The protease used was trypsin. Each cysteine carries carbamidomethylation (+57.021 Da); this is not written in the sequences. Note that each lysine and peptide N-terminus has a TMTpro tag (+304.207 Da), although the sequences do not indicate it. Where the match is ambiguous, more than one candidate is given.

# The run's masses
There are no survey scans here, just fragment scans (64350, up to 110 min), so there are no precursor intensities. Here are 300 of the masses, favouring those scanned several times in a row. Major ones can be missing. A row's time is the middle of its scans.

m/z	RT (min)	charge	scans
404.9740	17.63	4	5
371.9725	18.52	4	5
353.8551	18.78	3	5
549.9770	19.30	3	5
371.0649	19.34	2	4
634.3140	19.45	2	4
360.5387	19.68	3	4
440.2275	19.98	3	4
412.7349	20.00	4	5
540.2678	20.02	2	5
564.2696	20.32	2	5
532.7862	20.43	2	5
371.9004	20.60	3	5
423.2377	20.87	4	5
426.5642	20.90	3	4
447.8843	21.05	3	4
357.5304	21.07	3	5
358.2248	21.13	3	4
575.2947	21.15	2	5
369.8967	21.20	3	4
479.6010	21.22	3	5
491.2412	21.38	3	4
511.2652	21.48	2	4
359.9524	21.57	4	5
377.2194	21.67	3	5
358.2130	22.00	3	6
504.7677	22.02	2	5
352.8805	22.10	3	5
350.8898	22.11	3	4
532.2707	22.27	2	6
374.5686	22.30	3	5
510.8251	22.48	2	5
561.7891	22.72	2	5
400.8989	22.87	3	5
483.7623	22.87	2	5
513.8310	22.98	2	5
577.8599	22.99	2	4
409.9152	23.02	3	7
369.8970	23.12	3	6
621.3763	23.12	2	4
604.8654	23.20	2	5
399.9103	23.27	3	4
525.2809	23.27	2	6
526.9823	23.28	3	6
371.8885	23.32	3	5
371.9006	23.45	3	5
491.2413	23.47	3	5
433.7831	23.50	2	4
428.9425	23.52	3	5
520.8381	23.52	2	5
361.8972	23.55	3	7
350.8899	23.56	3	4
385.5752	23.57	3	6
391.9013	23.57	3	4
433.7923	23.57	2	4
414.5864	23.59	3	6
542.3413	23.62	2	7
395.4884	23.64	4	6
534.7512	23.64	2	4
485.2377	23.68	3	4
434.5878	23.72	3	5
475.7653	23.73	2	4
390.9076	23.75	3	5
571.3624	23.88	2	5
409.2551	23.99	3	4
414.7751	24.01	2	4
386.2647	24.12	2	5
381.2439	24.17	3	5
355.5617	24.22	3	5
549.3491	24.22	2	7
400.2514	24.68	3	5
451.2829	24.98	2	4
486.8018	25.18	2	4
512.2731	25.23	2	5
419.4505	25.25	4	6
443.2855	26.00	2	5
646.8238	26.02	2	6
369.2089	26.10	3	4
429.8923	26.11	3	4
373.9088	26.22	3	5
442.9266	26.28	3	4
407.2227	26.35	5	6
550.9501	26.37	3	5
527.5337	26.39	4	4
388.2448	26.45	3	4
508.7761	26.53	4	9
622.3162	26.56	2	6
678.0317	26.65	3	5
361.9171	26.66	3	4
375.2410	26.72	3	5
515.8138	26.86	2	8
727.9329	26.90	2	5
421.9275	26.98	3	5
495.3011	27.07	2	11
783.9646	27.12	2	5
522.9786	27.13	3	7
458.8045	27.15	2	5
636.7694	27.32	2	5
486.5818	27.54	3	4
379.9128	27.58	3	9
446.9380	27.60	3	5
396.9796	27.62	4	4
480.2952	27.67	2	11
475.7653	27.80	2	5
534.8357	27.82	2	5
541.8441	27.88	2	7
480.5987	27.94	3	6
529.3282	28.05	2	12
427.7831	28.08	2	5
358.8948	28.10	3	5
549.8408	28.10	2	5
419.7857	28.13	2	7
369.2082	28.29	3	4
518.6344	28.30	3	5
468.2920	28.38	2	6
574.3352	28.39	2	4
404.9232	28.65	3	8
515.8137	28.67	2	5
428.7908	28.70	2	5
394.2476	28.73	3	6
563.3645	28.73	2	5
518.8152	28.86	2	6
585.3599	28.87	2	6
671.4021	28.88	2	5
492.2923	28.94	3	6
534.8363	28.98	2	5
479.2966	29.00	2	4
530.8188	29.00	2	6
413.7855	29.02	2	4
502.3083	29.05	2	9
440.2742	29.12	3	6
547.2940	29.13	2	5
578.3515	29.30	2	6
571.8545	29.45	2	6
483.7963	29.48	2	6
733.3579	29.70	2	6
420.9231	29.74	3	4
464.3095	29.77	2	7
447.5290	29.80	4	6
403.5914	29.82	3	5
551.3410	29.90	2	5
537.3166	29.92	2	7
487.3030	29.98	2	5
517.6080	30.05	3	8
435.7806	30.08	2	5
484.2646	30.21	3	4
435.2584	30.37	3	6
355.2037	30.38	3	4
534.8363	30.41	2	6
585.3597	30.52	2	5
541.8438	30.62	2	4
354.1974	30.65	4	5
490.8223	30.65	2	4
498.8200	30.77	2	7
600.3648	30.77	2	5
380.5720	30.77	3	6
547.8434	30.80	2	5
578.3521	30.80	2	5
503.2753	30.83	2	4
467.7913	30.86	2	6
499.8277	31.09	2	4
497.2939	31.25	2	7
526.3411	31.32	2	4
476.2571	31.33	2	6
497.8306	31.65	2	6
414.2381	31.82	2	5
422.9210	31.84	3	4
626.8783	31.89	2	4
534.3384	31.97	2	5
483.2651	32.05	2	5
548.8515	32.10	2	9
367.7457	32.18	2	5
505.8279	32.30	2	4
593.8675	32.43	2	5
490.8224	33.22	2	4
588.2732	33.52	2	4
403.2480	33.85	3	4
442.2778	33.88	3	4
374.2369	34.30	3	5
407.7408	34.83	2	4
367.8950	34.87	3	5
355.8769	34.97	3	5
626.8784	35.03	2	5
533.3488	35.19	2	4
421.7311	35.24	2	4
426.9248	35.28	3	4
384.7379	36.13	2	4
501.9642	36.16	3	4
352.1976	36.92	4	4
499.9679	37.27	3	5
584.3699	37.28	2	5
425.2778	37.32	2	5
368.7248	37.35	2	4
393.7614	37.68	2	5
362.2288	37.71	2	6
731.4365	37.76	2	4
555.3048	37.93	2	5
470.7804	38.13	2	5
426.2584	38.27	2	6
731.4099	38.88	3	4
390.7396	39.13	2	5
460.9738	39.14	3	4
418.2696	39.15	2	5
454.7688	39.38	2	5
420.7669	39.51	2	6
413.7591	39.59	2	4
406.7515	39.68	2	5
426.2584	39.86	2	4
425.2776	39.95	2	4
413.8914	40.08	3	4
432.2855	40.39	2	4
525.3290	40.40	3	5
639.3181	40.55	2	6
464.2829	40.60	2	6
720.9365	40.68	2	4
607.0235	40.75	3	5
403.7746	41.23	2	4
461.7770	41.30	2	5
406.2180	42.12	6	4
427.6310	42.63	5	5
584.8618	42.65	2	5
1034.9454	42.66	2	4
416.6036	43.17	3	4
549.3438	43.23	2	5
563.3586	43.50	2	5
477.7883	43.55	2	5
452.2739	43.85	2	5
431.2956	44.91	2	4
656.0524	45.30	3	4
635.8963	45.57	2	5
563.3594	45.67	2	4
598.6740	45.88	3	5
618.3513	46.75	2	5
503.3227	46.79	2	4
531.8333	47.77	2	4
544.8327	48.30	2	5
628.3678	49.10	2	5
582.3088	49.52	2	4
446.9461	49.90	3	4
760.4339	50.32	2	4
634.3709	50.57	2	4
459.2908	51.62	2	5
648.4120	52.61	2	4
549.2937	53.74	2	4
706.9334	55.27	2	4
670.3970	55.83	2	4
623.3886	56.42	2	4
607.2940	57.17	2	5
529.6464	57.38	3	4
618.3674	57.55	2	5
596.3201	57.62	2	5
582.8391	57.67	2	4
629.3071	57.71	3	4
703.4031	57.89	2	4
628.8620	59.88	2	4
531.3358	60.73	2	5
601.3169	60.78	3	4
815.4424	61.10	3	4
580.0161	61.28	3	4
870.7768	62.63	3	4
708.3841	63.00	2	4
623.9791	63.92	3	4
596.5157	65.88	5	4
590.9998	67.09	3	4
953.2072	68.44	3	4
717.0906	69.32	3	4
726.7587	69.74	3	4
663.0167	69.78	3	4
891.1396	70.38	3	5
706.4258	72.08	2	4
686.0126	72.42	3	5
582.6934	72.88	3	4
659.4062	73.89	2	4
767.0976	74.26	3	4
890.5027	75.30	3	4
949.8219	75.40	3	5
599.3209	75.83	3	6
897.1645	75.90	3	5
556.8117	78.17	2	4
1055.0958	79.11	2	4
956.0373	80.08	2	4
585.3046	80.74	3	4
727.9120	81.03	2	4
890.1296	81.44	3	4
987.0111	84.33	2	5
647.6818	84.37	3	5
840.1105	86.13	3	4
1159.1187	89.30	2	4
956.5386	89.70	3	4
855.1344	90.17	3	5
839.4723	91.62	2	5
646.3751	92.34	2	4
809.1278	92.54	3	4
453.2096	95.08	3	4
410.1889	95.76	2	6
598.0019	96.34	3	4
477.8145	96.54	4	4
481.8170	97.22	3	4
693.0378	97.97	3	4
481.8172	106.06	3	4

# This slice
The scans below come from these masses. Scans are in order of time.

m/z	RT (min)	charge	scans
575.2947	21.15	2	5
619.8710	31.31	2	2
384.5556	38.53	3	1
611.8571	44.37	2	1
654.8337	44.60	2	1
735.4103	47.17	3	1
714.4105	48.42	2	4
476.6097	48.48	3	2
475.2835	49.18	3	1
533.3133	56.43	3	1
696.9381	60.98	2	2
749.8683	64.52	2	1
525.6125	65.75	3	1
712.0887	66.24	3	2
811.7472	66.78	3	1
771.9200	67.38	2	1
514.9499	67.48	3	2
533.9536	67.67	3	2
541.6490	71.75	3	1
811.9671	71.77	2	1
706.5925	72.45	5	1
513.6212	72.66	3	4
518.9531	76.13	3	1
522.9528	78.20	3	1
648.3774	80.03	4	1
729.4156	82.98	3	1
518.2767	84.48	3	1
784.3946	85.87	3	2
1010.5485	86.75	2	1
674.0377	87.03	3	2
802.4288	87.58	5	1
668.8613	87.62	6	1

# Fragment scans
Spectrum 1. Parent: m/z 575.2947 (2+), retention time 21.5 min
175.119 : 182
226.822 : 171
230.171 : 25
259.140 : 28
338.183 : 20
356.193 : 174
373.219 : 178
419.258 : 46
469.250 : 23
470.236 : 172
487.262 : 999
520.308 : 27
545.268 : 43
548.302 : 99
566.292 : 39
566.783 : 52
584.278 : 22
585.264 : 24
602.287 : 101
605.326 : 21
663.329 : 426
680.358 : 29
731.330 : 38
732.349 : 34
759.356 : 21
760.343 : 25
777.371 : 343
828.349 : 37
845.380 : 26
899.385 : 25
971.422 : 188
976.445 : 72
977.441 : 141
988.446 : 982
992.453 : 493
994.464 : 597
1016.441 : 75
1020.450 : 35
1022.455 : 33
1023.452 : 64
Best candidate: NEDNPTR
Chance of being right: 99%
Peaks accounted for:
mz,ion
175.119,y1
259.140,y2-17
356.193,y3-17
373.219,y3
419.258,b1
469.250,y4-18
470.236,y4-17
487.262,y4
520.308,a2
548.302,b2
566.292,parent-18^2+
566.783,parent-17^2+
584.278,y5-18
585.264,y5-17
602.287,y5
663.329,b3
731.330,y6
759.356,b4-18
760.343,b4-17
777.371,b4

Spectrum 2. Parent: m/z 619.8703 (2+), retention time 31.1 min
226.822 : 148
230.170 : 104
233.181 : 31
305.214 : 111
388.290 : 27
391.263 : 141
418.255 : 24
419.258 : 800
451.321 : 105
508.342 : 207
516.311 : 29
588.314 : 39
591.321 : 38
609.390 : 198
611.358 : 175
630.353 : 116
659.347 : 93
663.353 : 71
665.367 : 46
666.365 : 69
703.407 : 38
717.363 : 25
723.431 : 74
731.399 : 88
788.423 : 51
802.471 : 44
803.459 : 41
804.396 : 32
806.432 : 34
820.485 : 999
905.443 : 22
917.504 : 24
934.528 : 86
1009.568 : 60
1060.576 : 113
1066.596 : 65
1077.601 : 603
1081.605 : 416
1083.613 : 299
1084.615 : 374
Best candidate: unidentified

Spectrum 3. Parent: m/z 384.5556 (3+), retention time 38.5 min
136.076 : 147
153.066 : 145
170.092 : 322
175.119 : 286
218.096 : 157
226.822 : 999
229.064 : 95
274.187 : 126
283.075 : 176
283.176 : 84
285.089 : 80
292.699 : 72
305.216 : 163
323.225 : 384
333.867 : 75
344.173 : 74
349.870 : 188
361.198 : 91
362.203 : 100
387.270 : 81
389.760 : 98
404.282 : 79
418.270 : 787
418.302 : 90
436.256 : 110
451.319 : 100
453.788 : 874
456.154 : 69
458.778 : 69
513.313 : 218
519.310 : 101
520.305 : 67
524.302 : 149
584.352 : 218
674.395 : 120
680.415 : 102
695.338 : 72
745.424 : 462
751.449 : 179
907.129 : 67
Best candidate: no peptide assigned

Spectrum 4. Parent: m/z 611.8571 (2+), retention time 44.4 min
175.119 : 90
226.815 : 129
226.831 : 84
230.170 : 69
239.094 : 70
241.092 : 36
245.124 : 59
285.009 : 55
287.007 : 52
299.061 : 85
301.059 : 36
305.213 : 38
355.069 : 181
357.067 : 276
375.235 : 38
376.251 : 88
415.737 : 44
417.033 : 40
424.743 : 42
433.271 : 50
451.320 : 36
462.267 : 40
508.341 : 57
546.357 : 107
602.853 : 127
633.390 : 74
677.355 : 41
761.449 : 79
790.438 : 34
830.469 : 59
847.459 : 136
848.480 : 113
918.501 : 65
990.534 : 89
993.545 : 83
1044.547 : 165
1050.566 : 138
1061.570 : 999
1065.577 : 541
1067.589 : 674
Best candidate: AGLSQSLSR
Chance of being right: 99%
Peaks accounted for:
mz,ion
175.119,y1
245.124,y2-17
305.213,tag ion
375.235,y3
376.251,b1
433.271,b2
462.267,y4
546.357,b3
602.853,parent-18^2+
633.390,b4
677.355,y6
761.449,b5
790.438,y7
830.469,b6-18
847.459,y8
848.480,b6

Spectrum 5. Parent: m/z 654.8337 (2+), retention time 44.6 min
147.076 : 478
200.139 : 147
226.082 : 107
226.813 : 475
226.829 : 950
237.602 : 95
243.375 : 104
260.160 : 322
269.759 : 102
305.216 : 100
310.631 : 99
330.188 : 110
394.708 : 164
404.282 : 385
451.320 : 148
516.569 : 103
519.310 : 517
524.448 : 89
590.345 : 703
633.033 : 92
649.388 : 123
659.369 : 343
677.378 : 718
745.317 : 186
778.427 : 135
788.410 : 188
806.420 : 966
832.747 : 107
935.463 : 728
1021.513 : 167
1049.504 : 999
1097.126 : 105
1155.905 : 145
Best candidate: VDASEENIQ
Chance of being right: 99%
Peaks accounted for:
mz,ion
147.076,y1
260.160,y2
305.216,tag ion
404.282,b1
519.310,b2
590.345,b3
649.388,a4
659.369,b4-18
677.378,b4
778.427,a5
788.410,b5-18
806.420,b5
935.463,b6
1021.513,a7
1049.504,b7

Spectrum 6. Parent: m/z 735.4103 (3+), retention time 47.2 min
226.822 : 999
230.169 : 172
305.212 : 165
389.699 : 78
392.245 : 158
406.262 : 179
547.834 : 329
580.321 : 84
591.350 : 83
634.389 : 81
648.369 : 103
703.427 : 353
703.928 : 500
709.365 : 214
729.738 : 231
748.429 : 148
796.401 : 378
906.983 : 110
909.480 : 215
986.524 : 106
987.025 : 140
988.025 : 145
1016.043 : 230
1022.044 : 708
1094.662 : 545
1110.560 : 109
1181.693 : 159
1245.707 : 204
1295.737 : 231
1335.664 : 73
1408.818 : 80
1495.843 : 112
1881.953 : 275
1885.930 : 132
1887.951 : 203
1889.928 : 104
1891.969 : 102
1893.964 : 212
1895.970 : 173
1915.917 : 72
Best candidate: SSTESLNSPGAVYKR
Chance of being right: 99%
Peaks accounted for:
mz,ion
305.212,tag ion
392.245,b1
547.834,y7^2+
580.321,b3
591.350,y8^2+
648.369,y9^2+
709.365,b4
729.738,parent-17^3+
748.429,y11^2+
796.401,b5
906.983,y14^2+
909.480,b6
1094.662,y7
1110.560,b8
1181.693,y8
1295.737,y9
1335.664,b11
1408.818,y10
1495.843,y11

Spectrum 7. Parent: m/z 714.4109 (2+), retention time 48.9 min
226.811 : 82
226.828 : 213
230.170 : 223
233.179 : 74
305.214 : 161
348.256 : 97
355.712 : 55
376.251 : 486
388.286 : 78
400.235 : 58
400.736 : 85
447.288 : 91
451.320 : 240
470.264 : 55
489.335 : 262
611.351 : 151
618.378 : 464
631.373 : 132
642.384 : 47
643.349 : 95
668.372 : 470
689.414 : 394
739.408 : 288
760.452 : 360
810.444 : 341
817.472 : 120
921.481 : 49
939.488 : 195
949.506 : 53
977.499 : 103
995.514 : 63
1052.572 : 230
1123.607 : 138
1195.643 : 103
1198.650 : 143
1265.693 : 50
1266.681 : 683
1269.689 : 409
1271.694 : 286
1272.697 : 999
Best candidate: ALEAAGCK
Chance of being right: 99%
Peaks accounted for:
mz,ion
305.214,tag ion
348.256,a1
376.251,b1
451.320,y1
489.335,b2
611.351,y2
618.378,b3
668.372,y3
689.414,b4
739.408,y4
760.452,b5
810.444,y5
817.472,b6
921.481,y6-18
939.488,y6
949.506,a7
977.499,b7
1052.572,y7

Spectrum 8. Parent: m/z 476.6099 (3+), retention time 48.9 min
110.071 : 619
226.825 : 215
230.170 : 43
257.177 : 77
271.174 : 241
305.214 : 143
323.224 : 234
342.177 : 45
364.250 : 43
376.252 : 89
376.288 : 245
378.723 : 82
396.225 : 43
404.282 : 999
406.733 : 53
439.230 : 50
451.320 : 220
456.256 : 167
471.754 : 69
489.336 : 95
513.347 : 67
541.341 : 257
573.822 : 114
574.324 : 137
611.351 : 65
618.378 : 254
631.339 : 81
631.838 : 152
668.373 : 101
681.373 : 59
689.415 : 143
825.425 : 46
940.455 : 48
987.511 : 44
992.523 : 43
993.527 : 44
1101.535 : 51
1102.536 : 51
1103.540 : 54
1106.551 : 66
The same neutral mass as scan 7, at another charge and at about the same time. Shared peaks include that scan's b1, b2, b3, b4, y1, y2 and y3.
Best candidate: ALEAAGCK
Chance of being right: 99%
Peaks accounted for:
mz,ion
305.214,tag ion
376.252,b1
451.320,y1
489.336,b2
611.351,y2
618.378,b3
668.373,y3
689.415,b4

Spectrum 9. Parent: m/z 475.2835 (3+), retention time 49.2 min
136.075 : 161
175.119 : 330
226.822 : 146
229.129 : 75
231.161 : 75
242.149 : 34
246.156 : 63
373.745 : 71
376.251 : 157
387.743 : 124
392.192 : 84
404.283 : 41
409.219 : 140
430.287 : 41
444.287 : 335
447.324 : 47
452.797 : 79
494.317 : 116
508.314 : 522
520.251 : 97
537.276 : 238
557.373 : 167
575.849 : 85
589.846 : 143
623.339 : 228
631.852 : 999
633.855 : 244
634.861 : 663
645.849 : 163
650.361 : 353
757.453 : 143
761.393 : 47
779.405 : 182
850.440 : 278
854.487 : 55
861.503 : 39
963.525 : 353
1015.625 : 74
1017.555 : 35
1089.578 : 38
Best candidate: RLAELQYAR
Chance of being right: 99%
Peaks accounted for:
mz,ion
136.075,Imm-Y
175.119,y1
229.129,y2-17
231.161,b1^2+
242.149,internal LQ
246.156,y2
387.743,b4^2+
392.192,y3-17
409.219,y3
444.287,b5^2+
508.314,b6^2+
520.251,y4-17
537.276,y4
557.373,b2-17
589.846,b7^2+
650.361,y5
757.453,b4-17
761.393,y6-18
779.405,y6
850.440,y7
963.525,y8
1015.625,b6

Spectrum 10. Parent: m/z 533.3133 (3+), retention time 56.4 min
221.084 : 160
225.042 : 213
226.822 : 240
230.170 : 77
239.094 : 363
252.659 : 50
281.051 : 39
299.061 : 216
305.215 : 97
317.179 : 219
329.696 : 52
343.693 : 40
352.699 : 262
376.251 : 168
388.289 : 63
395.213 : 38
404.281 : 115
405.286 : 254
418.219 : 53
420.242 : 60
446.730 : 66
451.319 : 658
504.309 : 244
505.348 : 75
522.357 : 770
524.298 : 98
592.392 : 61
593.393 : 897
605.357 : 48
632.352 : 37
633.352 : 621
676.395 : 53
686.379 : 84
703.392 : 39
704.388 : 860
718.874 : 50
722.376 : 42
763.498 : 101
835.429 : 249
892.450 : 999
Best candidate: AQEAMGIAAK
Chance of being right: 99%
Peaks accounted for:
mz,ion
305.215,tag ion
376.251,b1
451.319,y1
504.309,b2
522.357,y2
593.393,y3
605.357,a3
633.352,b3
676.395,a4
686.379,b4-18
704.388,b4
763.498,y5
835.429,b5
892.450,b6

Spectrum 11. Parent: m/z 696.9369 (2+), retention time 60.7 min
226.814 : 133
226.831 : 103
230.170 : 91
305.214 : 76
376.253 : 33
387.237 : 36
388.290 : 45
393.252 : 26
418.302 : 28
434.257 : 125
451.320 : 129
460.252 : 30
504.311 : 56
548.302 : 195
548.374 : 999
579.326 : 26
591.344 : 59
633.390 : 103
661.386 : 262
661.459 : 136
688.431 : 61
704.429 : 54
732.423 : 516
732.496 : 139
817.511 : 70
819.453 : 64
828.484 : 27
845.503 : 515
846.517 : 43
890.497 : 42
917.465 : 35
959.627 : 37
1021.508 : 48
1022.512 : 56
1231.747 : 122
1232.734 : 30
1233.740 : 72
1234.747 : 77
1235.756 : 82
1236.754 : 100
Best candidate: ENIALPK
Chance of being right: 90%
Peaks accounted for:
mz,ion
305.214,tag ion
434.257,b1
451.320,y1
548.302,b2
548.374,y2
633.390,a3
661.386,b3
661.459,y3
688.431,parent-17^2+
704.429,a4
732.423,b4
732.496,y4
817.511,a5
828.484,b5-17
845.503,b5
959.627,y6

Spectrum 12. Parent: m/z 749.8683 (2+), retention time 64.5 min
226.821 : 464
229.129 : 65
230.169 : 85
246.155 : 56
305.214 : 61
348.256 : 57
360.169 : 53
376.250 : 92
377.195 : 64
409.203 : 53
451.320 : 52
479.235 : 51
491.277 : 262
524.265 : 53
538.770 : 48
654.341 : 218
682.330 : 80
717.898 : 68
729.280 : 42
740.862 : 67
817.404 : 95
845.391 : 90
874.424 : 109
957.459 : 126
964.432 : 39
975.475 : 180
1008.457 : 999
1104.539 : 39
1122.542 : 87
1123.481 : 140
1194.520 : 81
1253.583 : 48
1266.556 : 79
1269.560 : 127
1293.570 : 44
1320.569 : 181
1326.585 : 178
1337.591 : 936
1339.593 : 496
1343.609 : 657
Best candidate: ADYYGTFMAR
Chance of being right: 99%
Peaks accounted for:
mz,ion
229.129,y2-17
246.155,y2
305.214,tag ion
348.256,a1
360.169,y3-17
376.250,b1
377.195,y3
491.277,b2
524.265,y4
654.341,b3
682.330,y6
740.862,parent-18^2+
817.404,b4
845.391,y7
874.424,b5
957.459,b6-18
975.475,b6
1008.457,y8
1104.539,b7-18
1122.542,b7
1123.481,y9
1253.583,b8

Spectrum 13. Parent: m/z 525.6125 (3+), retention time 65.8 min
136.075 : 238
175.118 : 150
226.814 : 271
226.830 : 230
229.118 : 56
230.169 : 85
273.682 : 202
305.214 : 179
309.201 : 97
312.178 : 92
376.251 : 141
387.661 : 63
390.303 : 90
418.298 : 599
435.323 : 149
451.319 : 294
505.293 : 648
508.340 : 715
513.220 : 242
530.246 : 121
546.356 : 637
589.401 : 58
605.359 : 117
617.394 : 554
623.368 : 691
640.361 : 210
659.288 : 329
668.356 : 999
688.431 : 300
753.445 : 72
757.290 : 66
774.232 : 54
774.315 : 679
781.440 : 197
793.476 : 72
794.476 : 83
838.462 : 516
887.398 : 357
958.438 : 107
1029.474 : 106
Best candidate: IQAALDEW(diox)HR
Chance of being right: 90%
Peaks accounted for:
mz,ion
175.118,y1
229.118,internal LD
305.214,tag ion
312.178,y2
387.661,y5^2+
390.303,a1
418.298,b1
513.220,y3-17
530.246,y3
546.356,b2
589.401,a3
617.394,b3
659.288,y4
688.431,b4
757.290,y5-17
774.315,y5
887.398,y6
958.438,y7
1029.474,y8

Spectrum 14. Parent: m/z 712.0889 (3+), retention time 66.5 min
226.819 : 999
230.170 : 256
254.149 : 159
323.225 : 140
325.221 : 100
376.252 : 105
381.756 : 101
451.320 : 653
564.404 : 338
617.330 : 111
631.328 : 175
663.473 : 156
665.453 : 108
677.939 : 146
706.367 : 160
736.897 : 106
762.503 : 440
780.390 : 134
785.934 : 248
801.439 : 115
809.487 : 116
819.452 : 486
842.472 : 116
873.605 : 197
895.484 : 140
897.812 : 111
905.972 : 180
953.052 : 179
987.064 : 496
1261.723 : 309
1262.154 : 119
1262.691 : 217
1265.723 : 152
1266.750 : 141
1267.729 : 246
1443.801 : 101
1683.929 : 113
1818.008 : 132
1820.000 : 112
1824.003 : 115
Best candidate: TGAMDRPVEPIVIK
Chance of being right: 90%
Peaks accounted for:
mz,ion
451.320,y1
564.404,y2
631.328,b9^2+
663.473,y3
677.939,y9^2+
780.390,b5
785.934,b12^2+
842.472,b13^2+
873.605,y5
1683.929,b13

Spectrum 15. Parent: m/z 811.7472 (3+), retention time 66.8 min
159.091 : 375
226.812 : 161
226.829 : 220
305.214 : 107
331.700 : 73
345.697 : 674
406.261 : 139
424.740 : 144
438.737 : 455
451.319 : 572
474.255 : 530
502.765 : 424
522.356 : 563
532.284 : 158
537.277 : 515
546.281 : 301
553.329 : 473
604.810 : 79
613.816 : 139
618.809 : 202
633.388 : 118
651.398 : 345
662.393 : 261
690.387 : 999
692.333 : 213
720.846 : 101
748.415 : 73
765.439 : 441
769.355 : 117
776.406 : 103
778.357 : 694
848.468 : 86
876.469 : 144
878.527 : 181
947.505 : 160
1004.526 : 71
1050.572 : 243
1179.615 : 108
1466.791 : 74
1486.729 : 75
Best candidate: TFHWAGSYEGDLNEAK
Chance of being right: 99%
Peaks accounted for:
mz,ion
159.091,Imm-W
305.214,tag ion
345.697,b3^2+
406.261,b1
438.737,b4^2+
451.319,y1
474.255,b5^2+
502.765,b6^2+
522.356,y2
537.277,b7-18^2+
546.281,b7^2+
553.329,b2
618.809,b8-18^2+
633.388,y3-18
651.398,y3
662.393,a3
690.387,b3
692.333,b9^2+
720.846,b10^2+
748.415,y4-17
765.439,y4
769.355,b11-18^2+
778.357,b11^2+
848.468,a4
876.469,b4
878.527,y5
947.505,b5
1004.526,b6
1050.572,y7
1179.615,y8
1486.729,y11

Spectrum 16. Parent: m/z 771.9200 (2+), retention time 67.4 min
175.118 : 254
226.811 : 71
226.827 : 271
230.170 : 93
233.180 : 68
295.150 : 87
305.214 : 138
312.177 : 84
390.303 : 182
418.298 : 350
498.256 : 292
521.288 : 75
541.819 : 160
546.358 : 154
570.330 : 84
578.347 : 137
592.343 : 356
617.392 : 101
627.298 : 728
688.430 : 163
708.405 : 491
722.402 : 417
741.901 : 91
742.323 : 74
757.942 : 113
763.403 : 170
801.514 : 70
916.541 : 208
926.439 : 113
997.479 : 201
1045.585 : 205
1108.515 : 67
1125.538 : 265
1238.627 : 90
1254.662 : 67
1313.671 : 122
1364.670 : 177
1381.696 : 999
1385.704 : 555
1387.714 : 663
Relative to scan 13, this peptide measures about 31.99 Da lighter. Recurring here: scan 13's b1, b2, b3, b4, y1 and y2. Moved by the same mass: scan 13's y3 to 498.256, y4 to 627.298, y5 to 742.323, y7 to 926.439, y8 to 997.479.
Best candidate: IQAALDEWHR
Chance of being right: 99%
Peaks accounted for:
mz,ion
175.118,y1
295.150,y2-17
305.214,tag ion
312.177,y2
390.303,a1
418.298,b1
498.256,y3
546.358,b2
617.392,b3
627.298,y4
688.430,b4
742.323,y5
763.403,parent-17^2+
801.514,b5
916.541,b6
926.439,y7
997.479,y8
1045.585,b7
1108.515,y9-17
1125.538,y9

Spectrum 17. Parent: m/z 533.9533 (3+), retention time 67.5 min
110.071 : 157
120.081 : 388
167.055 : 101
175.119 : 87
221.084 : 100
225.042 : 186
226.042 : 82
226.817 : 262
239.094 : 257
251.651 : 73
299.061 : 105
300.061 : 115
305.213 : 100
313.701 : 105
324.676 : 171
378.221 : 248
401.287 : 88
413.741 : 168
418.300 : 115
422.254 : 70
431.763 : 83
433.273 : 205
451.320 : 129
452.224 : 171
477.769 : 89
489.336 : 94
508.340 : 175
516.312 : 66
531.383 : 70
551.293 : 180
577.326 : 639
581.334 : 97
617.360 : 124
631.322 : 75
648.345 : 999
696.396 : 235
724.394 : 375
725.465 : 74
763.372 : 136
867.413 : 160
Best candidate: QSGFLDPVNYR
Chance of being right: 99%
Peaks accounted for:
mz,ion
120.081,Imm-F
175.119,y1
305.213,tag ion
324.676,y5^2+
433.273,b1
452.224,y3
551.293,y4
577.326,b3
631.322,y5-17
648.345,y5
696.396,a4
724.394,b4
763.372,y6
Likely interfering peptide: LIGHHIADEQVTDILR/4 at m/z 534.30, with y3 401.287, y4 516.312, b2 531.383, y5 617.360, b4 725.465

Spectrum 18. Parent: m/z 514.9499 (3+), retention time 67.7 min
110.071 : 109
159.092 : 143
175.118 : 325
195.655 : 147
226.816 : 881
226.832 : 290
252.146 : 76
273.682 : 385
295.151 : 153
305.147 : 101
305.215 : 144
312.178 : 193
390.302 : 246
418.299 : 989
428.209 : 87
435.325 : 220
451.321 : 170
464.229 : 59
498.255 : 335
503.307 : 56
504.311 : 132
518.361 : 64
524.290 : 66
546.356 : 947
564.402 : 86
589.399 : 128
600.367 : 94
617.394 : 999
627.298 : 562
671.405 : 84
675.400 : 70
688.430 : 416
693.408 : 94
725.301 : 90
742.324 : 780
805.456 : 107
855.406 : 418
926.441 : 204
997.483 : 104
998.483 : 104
Same neutral mass as scan 16, at another charge and at about the same time. The peaks in common include scan 16's b4, y1, y2, y3, y4, y5, y7 and y8.
Best candidate: IQAALDEWHR
Chance of being right: 99%
Peaks accounted for:
mz,ion
110.071,Imm-H
159.092,Imm-W
175.118,y1
295.151,y2-17
305.147,y4-18^2+
305.215,tag ion
312.178,y2
390.302,a1
418.299,b1
428.209,y6^2+
498.255,y3
518.361,a2
546.356,b2
589.399,a3
600.367,b3-17
617.394,b3
627.298,y4
671.405,b4-17
688.430,b4
725.301,y5-17
742.324,y5
855.406,y6
926.441,y7
997.483,y8
998.483,y8 M+1

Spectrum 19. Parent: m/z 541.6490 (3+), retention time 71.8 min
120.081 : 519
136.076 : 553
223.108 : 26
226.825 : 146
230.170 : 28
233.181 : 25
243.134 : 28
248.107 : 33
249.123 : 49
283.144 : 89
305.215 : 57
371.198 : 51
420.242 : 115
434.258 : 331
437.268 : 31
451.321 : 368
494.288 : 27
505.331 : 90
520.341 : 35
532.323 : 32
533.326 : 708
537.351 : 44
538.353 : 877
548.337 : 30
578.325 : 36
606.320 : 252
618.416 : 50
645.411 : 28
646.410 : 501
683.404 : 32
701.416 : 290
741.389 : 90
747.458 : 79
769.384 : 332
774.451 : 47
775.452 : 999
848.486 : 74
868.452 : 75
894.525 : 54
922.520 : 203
Best candidate: EVIEFYSK
Chance of being right: 99%
Peaks accounted for:
mz,ion
120.081,Imm-F
136.076,Imm-Y
243.134,internal IE
305.215,tag ion
434.258,b1
451.321,y1
505.331,a2
520.341,y2-18
533.326,b2
538.353,y2
618.416,a3
646.410,b3
683.404,y3-18
701.416,y3
747.458,a4
775.452,b4
848.486,y4
894.525,a5
922.520,b5

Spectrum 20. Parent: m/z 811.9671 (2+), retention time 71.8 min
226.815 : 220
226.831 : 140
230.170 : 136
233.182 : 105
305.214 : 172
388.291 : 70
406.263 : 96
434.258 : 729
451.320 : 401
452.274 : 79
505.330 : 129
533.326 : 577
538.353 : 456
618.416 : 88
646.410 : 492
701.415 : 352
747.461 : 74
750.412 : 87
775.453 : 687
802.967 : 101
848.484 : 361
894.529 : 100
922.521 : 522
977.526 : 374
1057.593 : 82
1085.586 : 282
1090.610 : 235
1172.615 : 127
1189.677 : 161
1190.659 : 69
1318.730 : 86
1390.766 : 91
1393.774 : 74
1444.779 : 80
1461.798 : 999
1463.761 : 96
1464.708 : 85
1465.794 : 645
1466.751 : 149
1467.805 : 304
Same neutral mass as scan 19, at another charge and at about the same time. Recurring here: that scan's b2, b3, b4, b5, y1, y2, y3 and y4.
Best candidate: EVIEFYSK
Chance of being right: 99%
Peaks accounted for:
mz,ion
305.214,tag ion
406.263,a1
434.258,b1
451.320,y1
505.330,a2
533.326,b2
538.353,y2
618.416,a3
646.410,b3
701.415,y3
747.461,a4
775.453,b4
802.967,parent-18^2+
848.484,y4
894.529,a5
922.521,b5
977.526,y5
1057.593,a6
1085.586,b6
1090.610,y6
1172.615,b7
1189.677,y7

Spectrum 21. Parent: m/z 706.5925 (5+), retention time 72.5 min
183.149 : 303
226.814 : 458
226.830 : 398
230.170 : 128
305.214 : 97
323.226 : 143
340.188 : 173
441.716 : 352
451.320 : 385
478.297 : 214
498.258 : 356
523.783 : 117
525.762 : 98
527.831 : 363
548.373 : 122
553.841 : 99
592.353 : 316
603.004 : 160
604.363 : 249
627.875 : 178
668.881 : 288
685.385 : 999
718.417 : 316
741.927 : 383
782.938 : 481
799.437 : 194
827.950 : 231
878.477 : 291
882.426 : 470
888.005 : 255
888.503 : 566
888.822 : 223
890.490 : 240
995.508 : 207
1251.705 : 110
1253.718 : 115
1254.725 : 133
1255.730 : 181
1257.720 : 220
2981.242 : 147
Best candidate: no peptide assigned

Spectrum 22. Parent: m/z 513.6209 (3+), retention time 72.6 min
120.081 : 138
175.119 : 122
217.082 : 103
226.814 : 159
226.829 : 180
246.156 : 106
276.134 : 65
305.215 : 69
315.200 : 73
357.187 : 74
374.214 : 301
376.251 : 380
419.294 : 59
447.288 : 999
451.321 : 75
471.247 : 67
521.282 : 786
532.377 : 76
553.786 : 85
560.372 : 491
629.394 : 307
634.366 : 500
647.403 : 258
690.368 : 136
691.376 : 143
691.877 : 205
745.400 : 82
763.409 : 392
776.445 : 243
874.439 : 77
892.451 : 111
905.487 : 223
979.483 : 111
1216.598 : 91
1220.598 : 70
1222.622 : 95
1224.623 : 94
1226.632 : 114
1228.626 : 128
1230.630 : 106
Best candidate: AALSEELFQAR
Chance of being right: 99%
Peaks accounted for:
mz,ion
120.081,Imm-F
175.119,y1
217.082,internal SE
246.156,y2
276.134,internal FQ
305.215,tag ion
357.187,y3-17
374.214,y3
376.251,b1
419.294,a2
447.288,b2
521.282,y4
532.377,a3
560.372,b3
629.394,b4-18
634.366,y5
647.403,b4
745.400,y6-18
763.409,y6
776.445,b5
874.439,y7-18
892.451,y7
905.487,b6
979.483,y8

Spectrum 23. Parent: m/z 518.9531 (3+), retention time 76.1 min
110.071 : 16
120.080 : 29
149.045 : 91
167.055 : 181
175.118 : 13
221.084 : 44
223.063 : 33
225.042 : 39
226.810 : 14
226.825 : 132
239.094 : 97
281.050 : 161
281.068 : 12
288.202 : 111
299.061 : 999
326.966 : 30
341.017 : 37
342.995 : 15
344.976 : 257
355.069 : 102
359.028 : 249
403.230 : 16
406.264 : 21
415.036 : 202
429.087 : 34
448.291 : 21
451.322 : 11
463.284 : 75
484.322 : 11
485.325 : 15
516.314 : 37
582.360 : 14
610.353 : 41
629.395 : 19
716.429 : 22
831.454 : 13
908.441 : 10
Best candidate: TGFNDSLLDIR
Chance of being right: 90%
Peaks accounted for:
mz,ion
120.080,Imm-F
175.118,y1
288.202,y2
403.230,y3
406.264,b1
463.284,b2
516.314,y4
582.360,a3
610.353,b3
629.395,y5
716.429,y6
831.454,y7
908.441,b6-18

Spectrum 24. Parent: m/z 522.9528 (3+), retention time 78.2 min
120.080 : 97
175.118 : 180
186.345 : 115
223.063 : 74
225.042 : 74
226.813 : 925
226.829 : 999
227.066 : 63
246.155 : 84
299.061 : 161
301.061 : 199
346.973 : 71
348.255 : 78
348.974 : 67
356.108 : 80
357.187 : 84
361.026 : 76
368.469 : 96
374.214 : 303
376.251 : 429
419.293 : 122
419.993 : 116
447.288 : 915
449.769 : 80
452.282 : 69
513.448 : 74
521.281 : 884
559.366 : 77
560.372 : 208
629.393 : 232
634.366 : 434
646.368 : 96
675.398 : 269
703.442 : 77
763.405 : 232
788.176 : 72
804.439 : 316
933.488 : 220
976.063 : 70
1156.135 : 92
Compared with scan 22, the neutral mass is about 28.00 Da heavier. Shared peaks include that scan's b2, b3, y1, y2, y3, y4, y5 and y6. Moved by the same mass: scan 22's b4 to 675.398, b5 to 804.439, b6 to 933.488.
Best candidate: AALS(fo)EELFQAR
Chance of being right: 90%
Peaks accounted for:
mz,ion
120.080,Imm-F
175.118,y1
246.155,y2
348.255,a1
357.187,y3-17
374.214,y3
376.251,b1
419.293,a2
447.288,b2
521.281,y4
560.372,b3
634.366,y5
675.398,b4
763.405,y6
804.439,b5
933.488,b6

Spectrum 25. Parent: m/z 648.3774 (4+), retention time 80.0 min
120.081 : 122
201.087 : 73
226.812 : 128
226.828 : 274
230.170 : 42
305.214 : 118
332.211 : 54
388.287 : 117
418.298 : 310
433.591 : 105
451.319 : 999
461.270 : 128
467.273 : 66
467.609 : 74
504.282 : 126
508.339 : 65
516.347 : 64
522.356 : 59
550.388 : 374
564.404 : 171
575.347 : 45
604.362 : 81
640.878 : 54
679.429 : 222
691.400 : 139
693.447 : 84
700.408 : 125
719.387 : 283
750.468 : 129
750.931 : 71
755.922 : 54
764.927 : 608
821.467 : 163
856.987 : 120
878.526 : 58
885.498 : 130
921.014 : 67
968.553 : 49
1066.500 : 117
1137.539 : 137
Best candidate: IGEDFKTELAGAAEVK
Chance of being right: 99%
Peaks accounted for:
mz,ion
120.081,Imm-F
201.087,internal AE
305.214,tag ion
418.298,b1
451.319,y1
550.388,y2
604.362,b3
640.878,b6-18^2+
679.429,y3
691.400,b7-18^2+
700.408,b7^2+
719.387,b4
750.468,y4
755.922,b8-18^2+
764.927,b8^2+
821.467,b9^2+
856.987,b10^2+
878.526,y6
885.498,b11^2+
921.014,b12^2+

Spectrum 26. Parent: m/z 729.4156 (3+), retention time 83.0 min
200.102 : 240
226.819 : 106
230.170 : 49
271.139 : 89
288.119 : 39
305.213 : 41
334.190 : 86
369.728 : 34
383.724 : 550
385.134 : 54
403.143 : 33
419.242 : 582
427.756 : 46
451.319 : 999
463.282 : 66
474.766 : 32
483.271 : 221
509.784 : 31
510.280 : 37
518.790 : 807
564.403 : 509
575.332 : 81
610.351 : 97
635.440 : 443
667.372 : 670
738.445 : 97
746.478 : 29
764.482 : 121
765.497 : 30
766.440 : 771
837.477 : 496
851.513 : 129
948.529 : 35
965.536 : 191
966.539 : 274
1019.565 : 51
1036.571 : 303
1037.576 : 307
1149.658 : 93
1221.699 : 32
Best candidate: GTFGVAQAIADSEAIK
Chance of being right: 99%
Peaks accounted for:
mz,ion
200.102,internal AQ
271.139,internal AQA
288.119,internal SEA
305.213,tag ion
403.143,internal ADSE
451.319,y1
463.282,b2
474.766,y6-18^2+
564.403,y2
610.351,b3
635.440,y3
667.372,b4
738.445,a5
746.478,y4-18
764.482,y4
766.440,b5
837.477,b6
851.513,y5
965.536,b7
966.539,y6
1036.571,b8
1037.576,y7
1149.658,b9
1221.699,y9

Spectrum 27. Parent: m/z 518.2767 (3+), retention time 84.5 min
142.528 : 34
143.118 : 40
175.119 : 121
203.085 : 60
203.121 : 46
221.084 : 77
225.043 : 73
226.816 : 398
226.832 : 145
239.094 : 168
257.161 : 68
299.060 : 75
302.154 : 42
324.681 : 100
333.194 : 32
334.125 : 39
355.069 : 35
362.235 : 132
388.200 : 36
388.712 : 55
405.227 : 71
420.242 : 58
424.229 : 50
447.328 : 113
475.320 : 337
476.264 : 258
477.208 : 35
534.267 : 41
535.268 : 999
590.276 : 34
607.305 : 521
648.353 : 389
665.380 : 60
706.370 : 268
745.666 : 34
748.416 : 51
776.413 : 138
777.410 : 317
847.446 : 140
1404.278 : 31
Best candidate: DDLQAVMAMVR
Chance of being right: 99%
Peaks accounted for:
mz,ion
175.119,y1
203.085,internal MA
257.161,y2-17
302.154,internal AVM
334.125,internal MAM
388.200,y3-17
405.227,y3
420.242,b1
476.264,y4
535.268,b2
590.276,y5-17
607.305,y5
648.353,b3
706.370,y6
748.416,a4
776.413,b4
777.410,y7
847.446,b5

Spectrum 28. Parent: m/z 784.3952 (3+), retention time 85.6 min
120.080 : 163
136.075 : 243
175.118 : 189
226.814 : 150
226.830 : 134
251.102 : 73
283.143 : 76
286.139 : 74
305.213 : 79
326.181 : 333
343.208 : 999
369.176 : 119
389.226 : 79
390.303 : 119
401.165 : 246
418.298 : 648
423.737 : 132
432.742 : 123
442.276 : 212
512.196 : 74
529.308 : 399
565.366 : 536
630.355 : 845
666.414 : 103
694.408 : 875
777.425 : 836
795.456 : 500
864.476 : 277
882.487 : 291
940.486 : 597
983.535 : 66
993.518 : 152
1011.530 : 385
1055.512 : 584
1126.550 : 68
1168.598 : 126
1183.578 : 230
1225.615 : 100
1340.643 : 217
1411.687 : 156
Best candidate: LFETSEN(deam)GLDYFTSVPAR
Chance of being right: 99%
Peaks accounted for:
mz,ion
120.080,Imm-F
136.075,Imm-Y
175.118,y1
286.139,internal N(deam)GL
305.213,tag ion
326.181,y3-17
343.208,y3
390.303,a1
401.165,internal N(deam)GLD
418.298,b1
442.276,y4
529.308,y5
565.366,b2
630.355,y6
666.414,a3
694.408,b3
777.425,y7
795.456,b4
864.476,b5-18
882.487,b5
940.486,y8
983.535,a6
993.518,b6-18
1011.530,b6
1055.512,y9
1126.550,b7
1168.598,y10
1183.578,b8
1225.615,y11
1340.643,y12
1411.687,b10

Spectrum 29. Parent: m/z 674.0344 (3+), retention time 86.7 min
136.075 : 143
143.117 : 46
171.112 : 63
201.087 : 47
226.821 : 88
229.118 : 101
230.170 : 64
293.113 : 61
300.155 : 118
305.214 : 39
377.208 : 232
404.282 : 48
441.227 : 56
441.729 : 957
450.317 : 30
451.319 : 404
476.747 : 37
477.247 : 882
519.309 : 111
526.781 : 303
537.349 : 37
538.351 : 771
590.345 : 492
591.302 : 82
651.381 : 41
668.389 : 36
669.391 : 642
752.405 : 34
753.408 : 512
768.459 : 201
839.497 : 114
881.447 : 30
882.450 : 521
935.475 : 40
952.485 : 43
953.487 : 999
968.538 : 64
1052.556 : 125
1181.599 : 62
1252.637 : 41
Best candidate: VDAYEAVEAVMSK
Chance of being right: 99%
Peaks accounted for:
mz,ion
136.075,Imm-Y
143.117,internal AV-28
171.112,internal AV
201.087,internal EA
229.118,internal VE
293.113,internal YE
300.155,internal EAV
305.214,tag ion
404.282,b1
451.319,y1
519.309,b2
538.351,y2
590.345,b3
651.381,y3-18
669.391,y3
753.408,b4
768.459,y4
839.497,y5
882.450,b5
935.475,b6-18
953.487,b6
968.538,y6
1052.556,b7
1181.599,b8
1252.637,b9

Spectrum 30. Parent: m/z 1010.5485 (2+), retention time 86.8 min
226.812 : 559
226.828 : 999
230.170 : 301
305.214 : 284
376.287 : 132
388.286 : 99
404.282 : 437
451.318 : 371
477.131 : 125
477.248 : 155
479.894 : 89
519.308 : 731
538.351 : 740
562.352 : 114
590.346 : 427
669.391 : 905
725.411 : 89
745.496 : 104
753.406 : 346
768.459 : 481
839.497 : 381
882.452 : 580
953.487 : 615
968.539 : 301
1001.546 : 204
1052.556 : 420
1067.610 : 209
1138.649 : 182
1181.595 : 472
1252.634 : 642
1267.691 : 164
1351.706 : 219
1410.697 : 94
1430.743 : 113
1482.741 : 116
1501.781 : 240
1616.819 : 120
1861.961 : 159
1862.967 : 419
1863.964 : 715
The same neutral mass as scan 29, at another charge and at about the same time. The peaks in common include scan 29's b8, b9, y1, y2, y3, y4, y5 and y6.
Best candidate: VDAYEAVEAVMSK
Chance of being right: 99%
Peaks accounted for:
mz,ion
305.214,tag ion
376.287,a1
404.282,b1
451.318,y1
519.308,b2
538.351,y2
562.352,a3
590.346,b3
669.391,y3
725.411,a4
753.406,b4
768.459,y4
839.497,y5
882.452,b5
953.487,b6
968.539,y6
1001.546,parent-18^2+
1052.556,b7
1067.610,y7
1138.649,y8
1181.595,b8
1252.634,b9
1267.691,y9
1351.706,b10
1430.743,y10
1482.741,b11
1501.781,y11
1616.819,y12

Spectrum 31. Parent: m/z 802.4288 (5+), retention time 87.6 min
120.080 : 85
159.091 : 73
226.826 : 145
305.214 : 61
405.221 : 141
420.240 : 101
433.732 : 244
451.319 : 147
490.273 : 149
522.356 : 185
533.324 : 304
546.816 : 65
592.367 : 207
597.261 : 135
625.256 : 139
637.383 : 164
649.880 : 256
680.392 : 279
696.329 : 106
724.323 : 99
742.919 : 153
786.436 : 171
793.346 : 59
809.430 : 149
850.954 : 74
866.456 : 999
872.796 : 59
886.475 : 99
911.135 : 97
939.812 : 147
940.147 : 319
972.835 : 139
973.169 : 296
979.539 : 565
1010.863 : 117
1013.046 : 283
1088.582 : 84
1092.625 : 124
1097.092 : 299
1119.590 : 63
Best candidate: DLFEGLLVSDLDGHPAPGVAESWDNKDAK
Chance of being right: 99%
Peaks accounted for:
mz,ion
120.080,Imm-F
159.091,Imm-W
305.214,tag ion
420.240,b1
451.319,y1
522.356,y2
533.324,b2
592.367,y5^2+
637.383,y3
649.880,y6^2+
680.392,b3
742.919,y7^2+
786.436,y8^2+
809.430,b4
850.954,y9^2+
866.456,b5
886.475,y10^2+
939.812,y21^3+
940.147,y21^3+ M+1
972.835,y22^3+
973.169,y22^3+ M+1
979.539,b6
1013.046,y13^2+
1088.582,y15-17^2+
1092.625,b7
1097.092,y15^2+

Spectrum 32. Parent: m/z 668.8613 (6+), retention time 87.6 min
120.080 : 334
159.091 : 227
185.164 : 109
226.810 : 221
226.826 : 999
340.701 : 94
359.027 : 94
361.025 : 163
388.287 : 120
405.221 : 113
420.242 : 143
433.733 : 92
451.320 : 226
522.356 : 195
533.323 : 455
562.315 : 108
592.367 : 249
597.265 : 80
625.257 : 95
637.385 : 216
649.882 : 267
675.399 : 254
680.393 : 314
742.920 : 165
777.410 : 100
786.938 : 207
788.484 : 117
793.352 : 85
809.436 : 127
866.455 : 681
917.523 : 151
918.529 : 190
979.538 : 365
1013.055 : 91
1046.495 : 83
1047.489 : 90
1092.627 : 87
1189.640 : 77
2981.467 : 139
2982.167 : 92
The same neutral mass as scan 31, at another charge and at about the same time. Shared peaks include that scan's b7, y1, y2, y3, y5^2+, y6^2+, y7^2+ and y13^2+.
Best candidate: DLFEGLLVSDLDGHPAPGVAESWDNKDAK
Chance of being right: 99%
Peaks accounted for:
mz,ion
120.080,Imm-F
159.091,Imm-W
420.242,b1
451.320,y1
522.356,y2
533.323,b2
592.367,y5^2+
637.385,y3
649.882,y6^2+
680.393,b3
742.920,y7^2+
777.410,y16^3+
809.436,b4
866.455,b5
979.538,b6
1013.055,y13^2+
1092.627,b7

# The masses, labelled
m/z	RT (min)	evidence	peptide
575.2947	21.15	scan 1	NEDNPTR
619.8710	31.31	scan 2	unknown
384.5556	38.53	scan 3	unknown
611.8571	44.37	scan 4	AGLSQSLSR
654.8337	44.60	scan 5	VDASEENIQ
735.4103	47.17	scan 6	SSTESLNSPGAVYKR
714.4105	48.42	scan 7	ALEAAGCK
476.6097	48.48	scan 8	ALEAAGCK
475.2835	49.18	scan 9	RLAELQYAR
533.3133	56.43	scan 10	AQEAMGIAAK
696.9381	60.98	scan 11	ENIALPK
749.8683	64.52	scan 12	ADYYGTFMAR
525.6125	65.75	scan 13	IQAALDEW(diox)HR
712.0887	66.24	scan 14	TGAMDRPVEPIVIK
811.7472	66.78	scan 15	TFHWAGSYEGDLNEAK
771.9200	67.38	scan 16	IQAALDEWHR
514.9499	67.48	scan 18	IQAALDEWHR
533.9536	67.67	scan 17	QSGFLDPVNYR
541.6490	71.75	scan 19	EVIEFYSK
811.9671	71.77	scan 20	EVIEFYSK
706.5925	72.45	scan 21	unknown
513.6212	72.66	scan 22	AALSEELFQAR
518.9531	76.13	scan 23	TGFNDSLLDIR
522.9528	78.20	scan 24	AALS(fo)EELFQAR
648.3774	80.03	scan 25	IGEDFKTELAGAAEVK
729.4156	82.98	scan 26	GTFGVAQAIADSEAIK
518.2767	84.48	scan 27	DDLQAVMAMVR
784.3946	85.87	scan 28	LFETSEN(deam)GLDYFTSVPAR
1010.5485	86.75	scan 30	VDAYEAVEAVMSK
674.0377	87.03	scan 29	VDAYEAVEAVMSK
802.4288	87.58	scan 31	DLFEGLLVSDLDGHPAPGVAESWDNKDAK
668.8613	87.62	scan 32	DLFEGLLVSDLDGHPAPGVAESWDNKDAK